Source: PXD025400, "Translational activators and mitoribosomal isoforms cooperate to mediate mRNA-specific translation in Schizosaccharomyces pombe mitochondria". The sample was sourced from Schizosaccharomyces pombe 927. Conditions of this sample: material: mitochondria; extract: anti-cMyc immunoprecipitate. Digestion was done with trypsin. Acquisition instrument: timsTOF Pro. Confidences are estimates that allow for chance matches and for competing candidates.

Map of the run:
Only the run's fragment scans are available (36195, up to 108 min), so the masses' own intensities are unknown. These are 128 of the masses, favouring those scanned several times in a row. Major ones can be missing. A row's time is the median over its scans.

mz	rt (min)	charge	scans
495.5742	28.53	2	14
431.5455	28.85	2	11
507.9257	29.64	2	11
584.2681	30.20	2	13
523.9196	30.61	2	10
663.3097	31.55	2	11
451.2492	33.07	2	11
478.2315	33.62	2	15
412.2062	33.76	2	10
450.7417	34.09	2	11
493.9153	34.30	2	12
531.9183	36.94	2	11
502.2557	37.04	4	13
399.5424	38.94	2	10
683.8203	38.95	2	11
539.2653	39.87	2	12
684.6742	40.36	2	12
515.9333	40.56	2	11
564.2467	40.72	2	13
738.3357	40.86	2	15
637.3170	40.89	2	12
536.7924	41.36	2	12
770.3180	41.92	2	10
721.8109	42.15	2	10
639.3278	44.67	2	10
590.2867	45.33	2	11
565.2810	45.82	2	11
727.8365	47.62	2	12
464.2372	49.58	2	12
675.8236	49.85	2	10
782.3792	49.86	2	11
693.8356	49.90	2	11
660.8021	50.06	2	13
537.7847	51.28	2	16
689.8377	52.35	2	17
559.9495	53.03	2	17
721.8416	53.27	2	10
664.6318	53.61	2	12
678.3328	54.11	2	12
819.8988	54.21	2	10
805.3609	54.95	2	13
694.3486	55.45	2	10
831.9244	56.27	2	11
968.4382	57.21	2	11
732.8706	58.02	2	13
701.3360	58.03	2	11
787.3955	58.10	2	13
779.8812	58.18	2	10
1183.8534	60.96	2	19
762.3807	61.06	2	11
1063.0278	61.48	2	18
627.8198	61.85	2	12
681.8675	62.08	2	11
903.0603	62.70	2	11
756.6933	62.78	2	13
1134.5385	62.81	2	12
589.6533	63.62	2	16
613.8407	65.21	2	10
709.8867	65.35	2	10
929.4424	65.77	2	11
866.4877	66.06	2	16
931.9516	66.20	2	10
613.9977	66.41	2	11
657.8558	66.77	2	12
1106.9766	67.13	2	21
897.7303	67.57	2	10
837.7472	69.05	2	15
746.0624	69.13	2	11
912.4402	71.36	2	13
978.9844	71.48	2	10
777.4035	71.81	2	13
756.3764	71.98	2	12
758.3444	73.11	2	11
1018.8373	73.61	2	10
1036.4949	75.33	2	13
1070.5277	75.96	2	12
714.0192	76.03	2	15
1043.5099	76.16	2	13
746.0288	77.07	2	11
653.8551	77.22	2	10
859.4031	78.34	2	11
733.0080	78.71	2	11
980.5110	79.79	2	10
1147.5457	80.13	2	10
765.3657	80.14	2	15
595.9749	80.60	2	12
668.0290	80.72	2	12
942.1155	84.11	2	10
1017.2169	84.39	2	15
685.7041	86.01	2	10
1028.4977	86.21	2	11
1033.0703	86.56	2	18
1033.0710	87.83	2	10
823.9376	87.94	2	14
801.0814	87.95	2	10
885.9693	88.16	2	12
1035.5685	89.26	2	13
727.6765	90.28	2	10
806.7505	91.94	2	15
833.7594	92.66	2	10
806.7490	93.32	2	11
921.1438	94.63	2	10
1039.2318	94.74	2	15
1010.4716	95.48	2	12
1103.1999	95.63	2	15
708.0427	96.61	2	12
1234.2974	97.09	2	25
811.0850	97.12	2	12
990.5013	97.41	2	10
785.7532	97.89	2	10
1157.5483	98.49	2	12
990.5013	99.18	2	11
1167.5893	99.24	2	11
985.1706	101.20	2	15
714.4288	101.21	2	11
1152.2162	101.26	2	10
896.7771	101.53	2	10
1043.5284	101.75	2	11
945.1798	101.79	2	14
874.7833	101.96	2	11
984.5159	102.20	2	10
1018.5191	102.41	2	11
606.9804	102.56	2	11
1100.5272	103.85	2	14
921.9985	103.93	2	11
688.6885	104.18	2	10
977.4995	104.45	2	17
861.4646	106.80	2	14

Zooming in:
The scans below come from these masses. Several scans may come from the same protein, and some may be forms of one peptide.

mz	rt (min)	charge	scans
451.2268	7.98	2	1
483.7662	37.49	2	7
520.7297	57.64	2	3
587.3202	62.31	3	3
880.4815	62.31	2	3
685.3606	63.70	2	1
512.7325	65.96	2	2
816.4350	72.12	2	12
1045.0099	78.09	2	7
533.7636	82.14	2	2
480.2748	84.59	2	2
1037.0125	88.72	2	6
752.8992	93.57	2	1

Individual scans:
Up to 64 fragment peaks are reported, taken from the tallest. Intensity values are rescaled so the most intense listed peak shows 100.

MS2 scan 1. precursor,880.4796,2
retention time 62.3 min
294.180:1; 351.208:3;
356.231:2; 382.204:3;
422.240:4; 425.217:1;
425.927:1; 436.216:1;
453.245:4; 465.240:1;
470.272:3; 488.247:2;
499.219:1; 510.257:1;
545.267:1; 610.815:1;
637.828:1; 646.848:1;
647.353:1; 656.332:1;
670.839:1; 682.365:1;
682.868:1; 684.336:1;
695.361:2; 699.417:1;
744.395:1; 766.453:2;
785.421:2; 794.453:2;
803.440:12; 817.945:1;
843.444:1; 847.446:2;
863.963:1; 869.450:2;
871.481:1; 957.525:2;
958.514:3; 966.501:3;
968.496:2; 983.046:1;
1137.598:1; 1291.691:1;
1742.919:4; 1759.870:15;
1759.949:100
Identified fragments:
y2 +FK: 294.180
y3 +G: 351.208
y4 +A: 422.240
y8: 803.440
y9 +Y: 966.501
b3 +KQV: 356.231
b4 +N: 470.272
b7 +PNI: 794.453
b8 +Y: 957.525
b4-NH3: 453.245
a7: 766.453
precursor-H2O++: 871.481
precursor: 1759.949
Ranking:
- KQVNPNIYPGNIAGFK (0.90)
Protein: Probable mitochondrial phosphate carrier protein (SPBC1703.13c, Q9P7V8)

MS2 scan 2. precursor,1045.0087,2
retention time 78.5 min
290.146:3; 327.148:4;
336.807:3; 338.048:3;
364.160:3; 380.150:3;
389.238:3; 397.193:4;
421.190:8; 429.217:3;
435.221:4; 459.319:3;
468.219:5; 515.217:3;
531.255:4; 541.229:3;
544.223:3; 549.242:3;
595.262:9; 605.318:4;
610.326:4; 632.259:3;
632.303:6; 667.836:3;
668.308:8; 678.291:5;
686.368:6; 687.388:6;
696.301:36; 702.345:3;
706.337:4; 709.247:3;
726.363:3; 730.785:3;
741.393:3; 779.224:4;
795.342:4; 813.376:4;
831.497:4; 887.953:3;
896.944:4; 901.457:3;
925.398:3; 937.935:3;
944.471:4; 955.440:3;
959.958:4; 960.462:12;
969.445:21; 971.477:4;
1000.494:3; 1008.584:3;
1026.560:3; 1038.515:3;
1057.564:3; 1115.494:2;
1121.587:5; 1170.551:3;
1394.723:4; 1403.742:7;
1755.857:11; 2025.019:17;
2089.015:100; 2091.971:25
Identified fragments:
y3 +C[+57.0215]GK: 364.160
y4 +G: 421.190
y5 +Q: 549.242
y9: 969.445
y17: 1755.857
y18++ +Y: 959.958
b4: 435.221
b7 +GGM[+15.9949]: 696.301
b6-H2O: 531.255
b7-CH4SO: 632.303
b7-H2O: 678.291
a7: 668.308
precursor: 2089.015
Ranking:
- GLYTGGM[+15.9949]PTLIGYSLQGC[+57.0215]GK (0.90)
Protein: Probable mitochondrial phosphate carrier protein (SPBC1703.13c, Q9P7V8)

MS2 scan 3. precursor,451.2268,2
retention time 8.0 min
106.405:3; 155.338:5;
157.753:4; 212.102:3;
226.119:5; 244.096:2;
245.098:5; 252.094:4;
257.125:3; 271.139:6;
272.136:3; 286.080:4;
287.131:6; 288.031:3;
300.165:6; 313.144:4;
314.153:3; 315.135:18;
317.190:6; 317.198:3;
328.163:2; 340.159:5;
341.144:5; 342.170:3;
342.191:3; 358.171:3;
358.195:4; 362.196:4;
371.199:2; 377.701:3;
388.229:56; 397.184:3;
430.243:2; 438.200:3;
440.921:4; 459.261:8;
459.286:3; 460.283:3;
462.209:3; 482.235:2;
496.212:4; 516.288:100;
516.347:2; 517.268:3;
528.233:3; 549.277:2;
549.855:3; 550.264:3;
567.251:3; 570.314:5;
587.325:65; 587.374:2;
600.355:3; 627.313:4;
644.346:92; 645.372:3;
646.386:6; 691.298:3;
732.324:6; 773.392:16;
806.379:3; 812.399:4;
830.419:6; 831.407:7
Identified fragments:
y3 +AAR: 317.190
y4 +A: 388.229
y5 +A: 459.261
y6 +G: 516.288
y7 +A: 587.325
y8 +G: 644.346
y9 +E: 773.392
y10 +G: 830.419
b4: 315.135
y3-NH3: 300.165
y4-NH3: 371.199
y8-NH3: 627.313
y10-H2O: 812.399
b7-H2O: 496.212
b8-H2O: 567.251
internal-GAGA: 257.125
internal-AGAA: 271.139
Ranking:
- AGEGAGAAAAR (0.99)
Protein: Probable mitochondrial phosphate carrier protein (SPBC1703.13c, Q9P7V8)

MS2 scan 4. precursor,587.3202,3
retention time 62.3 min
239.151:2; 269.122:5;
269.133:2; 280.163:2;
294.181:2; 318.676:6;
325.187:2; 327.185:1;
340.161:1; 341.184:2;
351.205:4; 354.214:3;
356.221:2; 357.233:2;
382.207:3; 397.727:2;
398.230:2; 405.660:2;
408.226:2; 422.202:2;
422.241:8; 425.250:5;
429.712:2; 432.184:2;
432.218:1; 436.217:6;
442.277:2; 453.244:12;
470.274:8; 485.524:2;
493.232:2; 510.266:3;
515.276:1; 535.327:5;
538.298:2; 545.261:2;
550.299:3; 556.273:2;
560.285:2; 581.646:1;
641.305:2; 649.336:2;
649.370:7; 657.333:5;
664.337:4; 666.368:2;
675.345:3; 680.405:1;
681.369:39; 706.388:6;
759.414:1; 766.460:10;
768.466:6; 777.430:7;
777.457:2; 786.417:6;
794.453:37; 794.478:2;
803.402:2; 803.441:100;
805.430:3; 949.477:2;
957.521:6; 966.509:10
The same neutral mass as scan 1, in a different charge state and at about the same time. Recurring here: that scan's b4, b7, b8, y2, y3, y4, y8 and y9.
Identified fragments:
y2 +FK: 294.181
y3 +G: 351.205
y4 +A: 422.241
y5 +I: 535.327
y6 +N: 649.370
y6++: 325.187
y7 +G: 706.388
y8 +P: 803.441
y9 +Y: 966.509
b4: 470.274
b6 +PN: 681.369
b6++: 341.184
b7 +I: 794.453
b7++: 397.727
b8 +Y: 957.521
y8-NH3: 786.417
y9-NH3: 949.477
b2-H2O: 239.151
b4-NH3: 453.244
b5-NH3: 550.299
b6-NH3: 664.337
b7-NH3: 777.430
a4: 442.277
a7: 766.460
precursor-NH3+++: 581.646
internal-PGN: 269.122
internal-PGNI: 382.207
internal-PGNIAG: 510.266
Ranking:
- KQVNPNIYPGNIAGFK (0.99)
Protein: Probable mitochondrial phosphate carrier protein (SPBC1703.13c, Q9P7V8)

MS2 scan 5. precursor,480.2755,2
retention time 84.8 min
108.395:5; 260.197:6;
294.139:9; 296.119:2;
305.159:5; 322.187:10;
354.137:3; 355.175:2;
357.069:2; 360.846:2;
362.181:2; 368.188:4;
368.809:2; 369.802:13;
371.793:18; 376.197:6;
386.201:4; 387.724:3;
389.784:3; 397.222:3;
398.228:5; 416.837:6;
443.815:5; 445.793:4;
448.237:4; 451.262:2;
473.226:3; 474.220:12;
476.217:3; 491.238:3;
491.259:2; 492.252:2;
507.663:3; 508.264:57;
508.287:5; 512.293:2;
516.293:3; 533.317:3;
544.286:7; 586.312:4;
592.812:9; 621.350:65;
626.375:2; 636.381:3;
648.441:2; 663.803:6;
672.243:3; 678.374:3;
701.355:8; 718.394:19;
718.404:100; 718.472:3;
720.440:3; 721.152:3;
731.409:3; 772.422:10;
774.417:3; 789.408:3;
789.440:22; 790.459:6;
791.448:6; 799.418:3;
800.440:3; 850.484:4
Identified fragments:
y2 +FR: 322.187
y3 +W: 508.264
y4 +L: 621.350
y5 +P: 718.404
y6 +A: 789.440
y2-NH3: 305.159
y3-NH3: 491.238
internal-PLW: 397.222
Ranking:
- GLAPLWFR (0.99)
Protein: Probable mitochondrial phosphate carrier protein (SPBC1703.13c, Q9P7V8)

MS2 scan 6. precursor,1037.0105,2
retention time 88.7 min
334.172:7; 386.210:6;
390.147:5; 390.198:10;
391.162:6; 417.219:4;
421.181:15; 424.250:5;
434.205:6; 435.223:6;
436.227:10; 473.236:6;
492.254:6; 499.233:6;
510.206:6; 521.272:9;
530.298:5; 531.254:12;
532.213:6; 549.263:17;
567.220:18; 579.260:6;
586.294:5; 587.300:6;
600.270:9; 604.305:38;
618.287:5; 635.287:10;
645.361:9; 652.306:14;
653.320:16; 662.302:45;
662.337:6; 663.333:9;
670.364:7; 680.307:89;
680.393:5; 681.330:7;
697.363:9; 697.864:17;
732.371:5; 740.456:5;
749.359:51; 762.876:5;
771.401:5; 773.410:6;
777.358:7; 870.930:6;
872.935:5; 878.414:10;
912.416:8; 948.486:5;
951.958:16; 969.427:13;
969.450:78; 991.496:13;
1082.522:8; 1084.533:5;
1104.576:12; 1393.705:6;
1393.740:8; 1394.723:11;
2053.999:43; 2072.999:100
Relative to scan 2, the neutral mass is about 16.00 Da lighter. Shared peaks include scan 2's b4, y4 and y9. Moved by the same mass, divided by the ion's charge: that scan's b7 to 680.307, y18++ to 951.958.
Identified fragments:
y4: 421.181
y6 +LQ: 662.337
y7 +S: 749.359
y8 +Y: 912.416
y9 +G: 969.450
y10 +I: 1082.522
y13 +PTL: 1393.705
y13++: 697.363
y14++ +M: 762.876
y18++: 951.958
b3 +GLY: 334.172
b4 +T: 435.223
b5 +G: 492.254
b6 +G: 549.263
b7 +M: 680.307
b8 +P: 777.358
b9 +T: 878.414
b10 +L: 991.496
b11 +I: 1104.576
y5-NH3: 532.213
b4-H2O: 417.219
b6-H2O: 531.254
b7-H2O: 662.302
a6: 521.272
precursor: 2072.999
internal-PTLIGY: 645.361
Ranking:
- GLYTGGMPTLIGYSLQGC[+57.0215]GK (0.99)
Protein: Probable mitochondrial phosphate carrier protein (SPBC1703.13c, Q9P7V8)

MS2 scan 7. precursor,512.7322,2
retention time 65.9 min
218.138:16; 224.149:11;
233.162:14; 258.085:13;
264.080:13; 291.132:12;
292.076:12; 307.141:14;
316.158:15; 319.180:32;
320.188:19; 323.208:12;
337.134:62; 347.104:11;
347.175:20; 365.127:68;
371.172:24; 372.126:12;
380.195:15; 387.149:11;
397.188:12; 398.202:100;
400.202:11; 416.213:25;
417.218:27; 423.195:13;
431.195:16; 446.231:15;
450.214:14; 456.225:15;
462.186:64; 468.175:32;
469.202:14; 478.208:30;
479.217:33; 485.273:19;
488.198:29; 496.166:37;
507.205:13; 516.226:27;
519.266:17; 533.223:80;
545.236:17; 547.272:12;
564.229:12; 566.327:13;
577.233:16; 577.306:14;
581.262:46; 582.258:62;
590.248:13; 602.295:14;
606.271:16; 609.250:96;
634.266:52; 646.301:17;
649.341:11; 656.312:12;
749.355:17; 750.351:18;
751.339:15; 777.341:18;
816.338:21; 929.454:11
Identified fragments:
y5: 416.213
b4: 462.186
b5 +F: 609.250
b7 +PA: 777.341
y5-H2O: 398.202
y7-H2O: 602.295
b3-H2O: 387.149
internal-C[+57.0215]GF: 365.127
internal-MC[+57.0215]GF: 496.166
Ranking:
- IMC[+57.0215]GFPATGA (0.90)
Protein: Probable mitochondrial phosphate carrier protein (SPBC1703.13c, Q9P7V8)

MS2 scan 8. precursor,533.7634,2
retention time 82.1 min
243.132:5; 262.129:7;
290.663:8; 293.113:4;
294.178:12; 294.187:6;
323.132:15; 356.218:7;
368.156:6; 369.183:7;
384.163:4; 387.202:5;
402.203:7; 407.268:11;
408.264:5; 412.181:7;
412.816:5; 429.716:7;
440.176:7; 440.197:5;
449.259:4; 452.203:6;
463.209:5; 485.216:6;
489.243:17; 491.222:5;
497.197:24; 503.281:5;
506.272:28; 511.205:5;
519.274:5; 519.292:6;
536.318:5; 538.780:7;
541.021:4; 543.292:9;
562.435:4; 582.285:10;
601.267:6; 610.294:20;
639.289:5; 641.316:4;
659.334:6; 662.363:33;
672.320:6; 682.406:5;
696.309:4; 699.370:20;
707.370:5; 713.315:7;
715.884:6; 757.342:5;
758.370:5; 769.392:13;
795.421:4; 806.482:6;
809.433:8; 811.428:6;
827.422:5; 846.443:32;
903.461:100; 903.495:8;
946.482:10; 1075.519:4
Identified fragments:
y2 +FK: 294.178
y3 +L: 407.268
y4 +E: 536.318
y5 +Y: 699.370
y6 +F: 846.443
y7 +G: 903.461
b3 +YGF: 368.156
y4-NH3: 519.274
Ranking:
- YGFYELFK (0.99)
Protein: Probable mitochondrial phosphate carrier protein (SPBC1703.13c, Q9P7V8)

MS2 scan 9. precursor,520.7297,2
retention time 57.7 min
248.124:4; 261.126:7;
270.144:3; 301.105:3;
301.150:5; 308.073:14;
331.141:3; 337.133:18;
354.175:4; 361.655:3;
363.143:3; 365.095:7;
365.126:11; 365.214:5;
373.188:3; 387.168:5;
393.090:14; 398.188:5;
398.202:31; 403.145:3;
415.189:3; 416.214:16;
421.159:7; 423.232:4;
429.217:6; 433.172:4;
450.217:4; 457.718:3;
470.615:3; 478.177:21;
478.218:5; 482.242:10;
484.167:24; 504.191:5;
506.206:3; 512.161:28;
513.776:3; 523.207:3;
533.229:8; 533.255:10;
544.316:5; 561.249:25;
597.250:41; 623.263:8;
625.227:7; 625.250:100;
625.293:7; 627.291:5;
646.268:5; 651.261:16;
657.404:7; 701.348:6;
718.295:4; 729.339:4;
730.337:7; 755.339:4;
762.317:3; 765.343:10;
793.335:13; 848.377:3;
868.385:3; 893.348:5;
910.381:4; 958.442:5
Compared with scan 7, this peptide measures about 15.99 Da heavier. Recurring here: scan 7's y5. Moved by the same mass: that scan's b4 to 478.177, b5 to 625.250, b7 to 793.335.
Identified fragments:
y3 +TGA: 248.124
y5 +PA: 416.214
b2 +IM[+15.9949]: 261.126
b3 +C[+57.0215]: 421.159
b4 +G: 478.177
b5 +F: 625.250
b7 +PA: 793.335
y4-H2O: 301.150
y5-H2O: 398.202
y8-H2O: 762.317
b3-H2O: 403.145
b5-CH4SO: 561.249
b7-CH4SO: 729.339
a5: 597.250
a7: 765.343
internal-PAT: 270.144
internal-M[+15.9949]C[+57.0215]G: 365.095
internal-C[+57.0215]GF: 365.126
internal-GFPA: 373.188
internal-M[+15.9949]C[+57.0215]GF: 512.161
Ranking:
- IM[+15.9949]C[+57.0215]GFPATGA (0.99)
Protein: Probable mitochondrial phosphate carrier protein (SPBC1703.13c, Q9P7V8)

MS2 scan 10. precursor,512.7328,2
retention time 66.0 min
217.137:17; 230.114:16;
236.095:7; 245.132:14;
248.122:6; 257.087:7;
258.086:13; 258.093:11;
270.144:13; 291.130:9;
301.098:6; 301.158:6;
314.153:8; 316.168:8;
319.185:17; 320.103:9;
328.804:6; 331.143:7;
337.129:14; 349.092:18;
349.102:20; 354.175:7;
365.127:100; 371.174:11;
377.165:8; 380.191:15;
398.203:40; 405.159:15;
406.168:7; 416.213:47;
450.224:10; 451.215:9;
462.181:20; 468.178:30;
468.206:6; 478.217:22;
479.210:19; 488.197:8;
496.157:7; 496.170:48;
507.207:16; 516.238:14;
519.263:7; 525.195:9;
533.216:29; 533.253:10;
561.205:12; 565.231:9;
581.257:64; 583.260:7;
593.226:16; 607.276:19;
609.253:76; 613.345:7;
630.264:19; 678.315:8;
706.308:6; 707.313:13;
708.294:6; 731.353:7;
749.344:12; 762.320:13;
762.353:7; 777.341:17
Same precursor as scan 7 and at about the same time. The peaks in common include that scan's b4, b5, b7 and y5.
Identified fragments:
y3 +TGA: 248.122
y5 +PA: 416.213
b2 +IM: 245.132
b3 +C[+57.0215]: 405.159
b4 +G: 462.181
b5 +F: 609.253
b6 +P: 706.308
b7 +A: 777.341
y3-H2O: 230.114
y5-H2O: 398.203
y8-H2O: 762.320
a2: 217.137
a3: 377.165
a5: 581.257
a7: 749.344
internal-PAT: 270.144
internal-MC[+57.0215]G: 349.102
internal-C[+57.0215]GF: 365.127
internal-MC[+57.0215]GF: 496.170
Ranking:
- IMC[+57.0215]GFPATGA (0.99)
Protein: Probable mitochondrial phosphate carrier protein (SPBC1703.13c, Q9P7V8)

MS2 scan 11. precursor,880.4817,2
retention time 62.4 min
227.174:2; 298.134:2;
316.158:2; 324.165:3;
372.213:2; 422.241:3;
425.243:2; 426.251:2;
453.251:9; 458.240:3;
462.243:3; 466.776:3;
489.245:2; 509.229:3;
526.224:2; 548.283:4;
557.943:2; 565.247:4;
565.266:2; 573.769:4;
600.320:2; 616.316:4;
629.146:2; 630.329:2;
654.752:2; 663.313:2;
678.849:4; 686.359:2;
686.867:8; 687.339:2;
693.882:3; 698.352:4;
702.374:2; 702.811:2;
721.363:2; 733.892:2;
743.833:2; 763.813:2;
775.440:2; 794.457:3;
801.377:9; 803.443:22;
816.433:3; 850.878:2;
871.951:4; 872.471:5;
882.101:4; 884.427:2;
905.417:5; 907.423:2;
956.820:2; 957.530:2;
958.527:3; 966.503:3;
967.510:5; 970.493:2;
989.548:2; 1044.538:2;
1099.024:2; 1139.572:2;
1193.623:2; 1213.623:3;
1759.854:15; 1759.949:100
Same precursor as scan 1 and at about the same time. Shared peaks include that scan's b7, b8, y4, y8 and y9.
Identified fragments:
y4: 422.241
y8: 803.443
y9 +Y: 966.503
y11 +NI: 1193.623
y15++: 816.433
b7: 794.457
b8 +Y: 957.530
b14++: 733.892
b4-NH3: 453.251
precursor: 1759.949
Ranking:
- KQVNPNIYPGNIAGFK (0.90)
Protein: Probable mitochondrial phosphate carrier protein (SPBC1703.13c, Q9P7V8)

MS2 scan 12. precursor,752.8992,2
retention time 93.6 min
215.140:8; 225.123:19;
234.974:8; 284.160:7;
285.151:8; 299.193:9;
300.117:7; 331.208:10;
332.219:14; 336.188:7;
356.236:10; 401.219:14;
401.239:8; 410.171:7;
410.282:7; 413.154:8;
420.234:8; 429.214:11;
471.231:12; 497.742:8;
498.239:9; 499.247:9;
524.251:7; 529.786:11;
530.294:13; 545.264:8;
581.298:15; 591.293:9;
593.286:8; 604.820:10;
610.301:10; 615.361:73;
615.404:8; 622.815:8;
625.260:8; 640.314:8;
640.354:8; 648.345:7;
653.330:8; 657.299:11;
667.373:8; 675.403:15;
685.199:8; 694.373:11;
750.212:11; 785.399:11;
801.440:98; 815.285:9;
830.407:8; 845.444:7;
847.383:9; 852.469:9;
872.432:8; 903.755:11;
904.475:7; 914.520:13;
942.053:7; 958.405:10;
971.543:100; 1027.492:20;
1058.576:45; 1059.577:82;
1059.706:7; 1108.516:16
Identified fragments:
y3 +GVR: 331.208
y6 +NGL: 615.361
y7 +W: 801.440
y7++: 401.219
y8 +L: 914.520
y9 +G: 971.543
y10 +S: 1058.576
y10++: 529.786
b2-H2O: 225.123
b4-H2O: 429.214
b8-H2O: 872.432
a2: 215.140
Ranking:
- EIGFSGLWNGLGVR (0.90)
Protein: Probable mitochondrial phosphate carrier protein (SPBC1703.13c, Q9P7V8)

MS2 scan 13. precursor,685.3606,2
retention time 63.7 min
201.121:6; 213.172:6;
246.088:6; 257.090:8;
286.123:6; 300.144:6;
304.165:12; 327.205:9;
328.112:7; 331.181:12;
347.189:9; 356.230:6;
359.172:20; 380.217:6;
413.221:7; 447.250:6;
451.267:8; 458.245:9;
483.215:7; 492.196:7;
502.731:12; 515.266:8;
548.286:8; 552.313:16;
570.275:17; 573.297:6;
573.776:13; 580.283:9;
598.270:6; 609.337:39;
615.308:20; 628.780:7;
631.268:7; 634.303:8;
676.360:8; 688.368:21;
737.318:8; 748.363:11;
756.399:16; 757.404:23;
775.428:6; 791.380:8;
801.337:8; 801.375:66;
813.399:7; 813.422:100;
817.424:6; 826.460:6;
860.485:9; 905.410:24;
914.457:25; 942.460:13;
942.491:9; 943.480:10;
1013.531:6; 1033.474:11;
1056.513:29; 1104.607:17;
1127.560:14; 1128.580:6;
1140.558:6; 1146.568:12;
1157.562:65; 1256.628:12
Identified fragments:
y3 +LYR: 451.267
y4 +T: 552.313
y5 +G: 609.337
y6 +F: 756.399
y7 +G: 813.422
y8 +E: 942.460
y9 +N: 1056.513
y10 +T: 1157.562
y11 +V: 1256.628
y10-H2O++: 570.275
b8-NH3: 801.375
precursor-H2O++: 676.360
Ranking:
- IVTNEGFGTLYR (0.99)
Protein: Probable mitochondrial phosphate carrier protein (SPBC1703.13c, Q9P7V8)
Apparently also in the isolation window: IMNVIGEPVDER, 2+, precursor 686.35. Ions: b3 359.172, b4 458.245, y5 615.308, y8 914.457, y9 1013.531

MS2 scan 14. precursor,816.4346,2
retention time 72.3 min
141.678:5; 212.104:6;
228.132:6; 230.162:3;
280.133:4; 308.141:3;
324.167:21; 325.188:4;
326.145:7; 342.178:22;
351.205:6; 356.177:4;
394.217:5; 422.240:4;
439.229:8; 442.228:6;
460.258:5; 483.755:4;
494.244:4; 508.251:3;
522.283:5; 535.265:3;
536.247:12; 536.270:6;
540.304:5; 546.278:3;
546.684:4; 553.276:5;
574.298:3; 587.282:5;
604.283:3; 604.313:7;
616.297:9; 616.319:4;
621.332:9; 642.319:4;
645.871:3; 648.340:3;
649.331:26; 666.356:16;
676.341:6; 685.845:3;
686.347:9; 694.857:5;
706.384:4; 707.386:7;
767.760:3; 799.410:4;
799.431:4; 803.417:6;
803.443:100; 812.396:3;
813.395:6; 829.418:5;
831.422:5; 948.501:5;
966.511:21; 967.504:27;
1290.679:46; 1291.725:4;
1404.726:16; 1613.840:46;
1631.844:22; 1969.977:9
Against scan 4, this peptide measures about 128.08 Da lighter. Shared peaks include scan 4's y3, y4, y7, y8 and y9. Shifted by that mass: that scan's b6 to 553.276 (b5 here), b7 to 666.356 (b6 here), b8 to 829.418 (b7 here).
Identified fragments:
y3 +GFK: 351.205
y4 +A: 422.240
y7 +GNI: 706.384
y8 +P: 803.443
y9 +Y: 966.511
y9++: 483.755
y10++ +I: 540.304
y12 +PN: 1290.679
y13 +N: 1404.726
b2 +QV: 228.132
b3 +N: 342.178
b4 +P: 439.229
b5 +N: 553.276
b6 +I: 666.356
b7 +Y: 829.418
b3-H2O: 324.167
b5-H2O: 535.265
b5-NH3: 536.247
b6-H2O: 648.340
b6-NH3: 649.331
b7-NH3: 812.396
precursor: 1631.844
internal-NP: 212.104
internal-PNI: 325.188
internal-NPN: 326.145
Ranking:
- QVNPNIYPGNIAGFK (0.99)
Protein: Probable mitochondrial phosphate carrier protein (SPBC1703.13c, Q9P7V8)

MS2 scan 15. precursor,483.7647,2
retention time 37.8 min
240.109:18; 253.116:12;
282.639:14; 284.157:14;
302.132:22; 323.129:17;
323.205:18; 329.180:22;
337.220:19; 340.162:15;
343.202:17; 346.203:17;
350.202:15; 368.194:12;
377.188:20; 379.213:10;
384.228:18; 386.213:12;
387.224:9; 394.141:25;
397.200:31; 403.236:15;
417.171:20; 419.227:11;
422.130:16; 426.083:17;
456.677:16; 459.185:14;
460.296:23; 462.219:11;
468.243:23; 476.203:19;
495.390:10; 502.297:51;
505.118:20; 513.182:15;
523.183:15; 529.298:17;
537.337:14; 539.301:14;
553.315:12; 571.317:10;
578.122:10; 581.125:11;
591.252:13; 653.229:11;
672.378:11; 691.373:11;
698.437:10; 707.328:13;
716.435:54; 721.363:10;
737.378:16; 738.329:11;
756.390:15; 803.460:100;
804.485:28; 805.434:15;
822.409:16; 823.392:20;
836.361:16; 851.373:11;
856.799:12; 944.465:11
Identified fragments:
y3 +AQK: 346.203
y4 +G: 403.236
y5 +V: 502.297
y7 +TL: 716.435
y8 +S: 803.460
y3-NH3: 329.180
y7-NH3++: 350.202
Ranking:
- YSTLVGAQK (0.99)
Protein: Probable mitochondrial phosphate carrier protein (SPBC1703.13c, Q9P7V8)

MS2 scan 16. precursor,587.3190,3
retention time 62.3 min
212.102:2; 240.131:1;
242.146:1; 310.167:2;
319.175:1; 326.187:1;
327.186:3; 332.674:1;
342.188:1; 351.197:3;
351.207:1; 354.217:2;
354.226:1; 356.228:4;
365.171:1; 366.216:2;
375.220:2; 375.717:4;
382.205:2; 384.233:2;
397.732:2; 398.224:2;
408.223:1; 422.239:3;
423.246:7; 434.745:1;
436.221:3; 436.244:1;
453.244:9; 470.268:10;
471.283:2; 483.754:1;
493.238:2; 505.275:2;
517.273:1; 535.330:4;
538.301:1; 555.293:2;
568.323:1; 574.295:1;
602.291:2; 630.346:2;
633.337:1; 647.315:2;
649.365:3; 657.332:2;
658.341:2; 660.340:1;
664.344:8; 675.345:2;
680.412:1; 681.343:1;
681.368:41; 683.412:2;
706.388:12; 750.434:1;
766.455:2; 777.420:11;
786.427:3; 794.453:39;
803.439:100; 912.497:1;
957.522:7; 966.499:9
Same precursor as scan 4 and at about the same time. The peaks in common include that scan's b8, y3, y4, y5, y6, y7, y8 and y9.
Identified fragments:
y3 +GFK: 351.207
y4 +A: 422.239
y5 +I: 535.330
y6 +N: 649.365
y7 +G: 706.388
y8 +P: 803.439
y9 +Y: 966.499
y9++: 483.754
b3 +KQV: 356.228
b4 +N: 470.268
b6 +PN: 681.368
b7 +I: 794.453
b7++: 397.732
b8 +Y: 957.522
y8-NH3: 786.427
b2-NH3: 240.131
b4-NH3: 453.244
b6-NH3: 664.344
b6-NH3++: 332.674
b7-NH3: 777.420
a7: 766.455
internal-NP: 212.102
Ranking:
- KQVNPNIYPGNIAGFK (0.99)
Protein: Probable mitochondrial phosphate carrier protein (SPBC1703.13c, Q9P7V8)

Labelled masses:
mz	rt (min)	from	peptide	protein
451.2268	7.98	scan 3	AGEGAGAAAAR	SPBC1703.13c
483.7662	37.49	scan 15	YSTLVGAQK	SPBC1703.13c
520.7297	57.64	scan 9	IM[+15.9949]C[+57.0215]GFPATGA	SPBC1703.13c
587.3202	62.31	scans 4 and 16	KQVNPNIYPGNIAGFK	SPBC1703.13c
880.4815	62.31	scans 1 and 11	KQVNPNIYPGNIAGFK	SPBC1703.13c
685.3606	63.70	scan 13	IVTNEGFGTLYR	SPBC1703.13c
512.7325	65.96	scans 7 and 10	IMC[+57.0215]GFPATGA	SPBC1703.13c
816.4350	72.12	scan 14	QVNPNIYPGNIAGFK	SPBC1703.13c
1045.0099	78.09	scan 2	GLYTGGM[+15.9949]PTLIGYSLQGC[+57.0215]GK	SPBC1703.13c
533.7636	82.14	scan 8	YGFYELFK	SPBC1703.13c
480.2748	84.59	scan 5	GLAPLWFR	SPBC1703.13c
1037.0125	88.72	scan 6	GLYTGGMPTLIGYSLQGC[+57.0215]GK	SPBC1703.13c
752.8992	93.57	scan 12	EIGFSGLWNGLGVR	SPBC1703.13c

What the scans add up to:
- Scans 1, 2, 3, 4, 5, 6, 7, 8, 9, 10, 11, 12, 13, 14, 15 and 16: 10 peptides of Probable mitochondrial phosphate carrier protein (SPBC1703.13c, Q9P7V8). These scans cover residues 51-66, 76-103, 106-114, 166-185, 255-265, 269-282 and 302-311 of its 311 residues.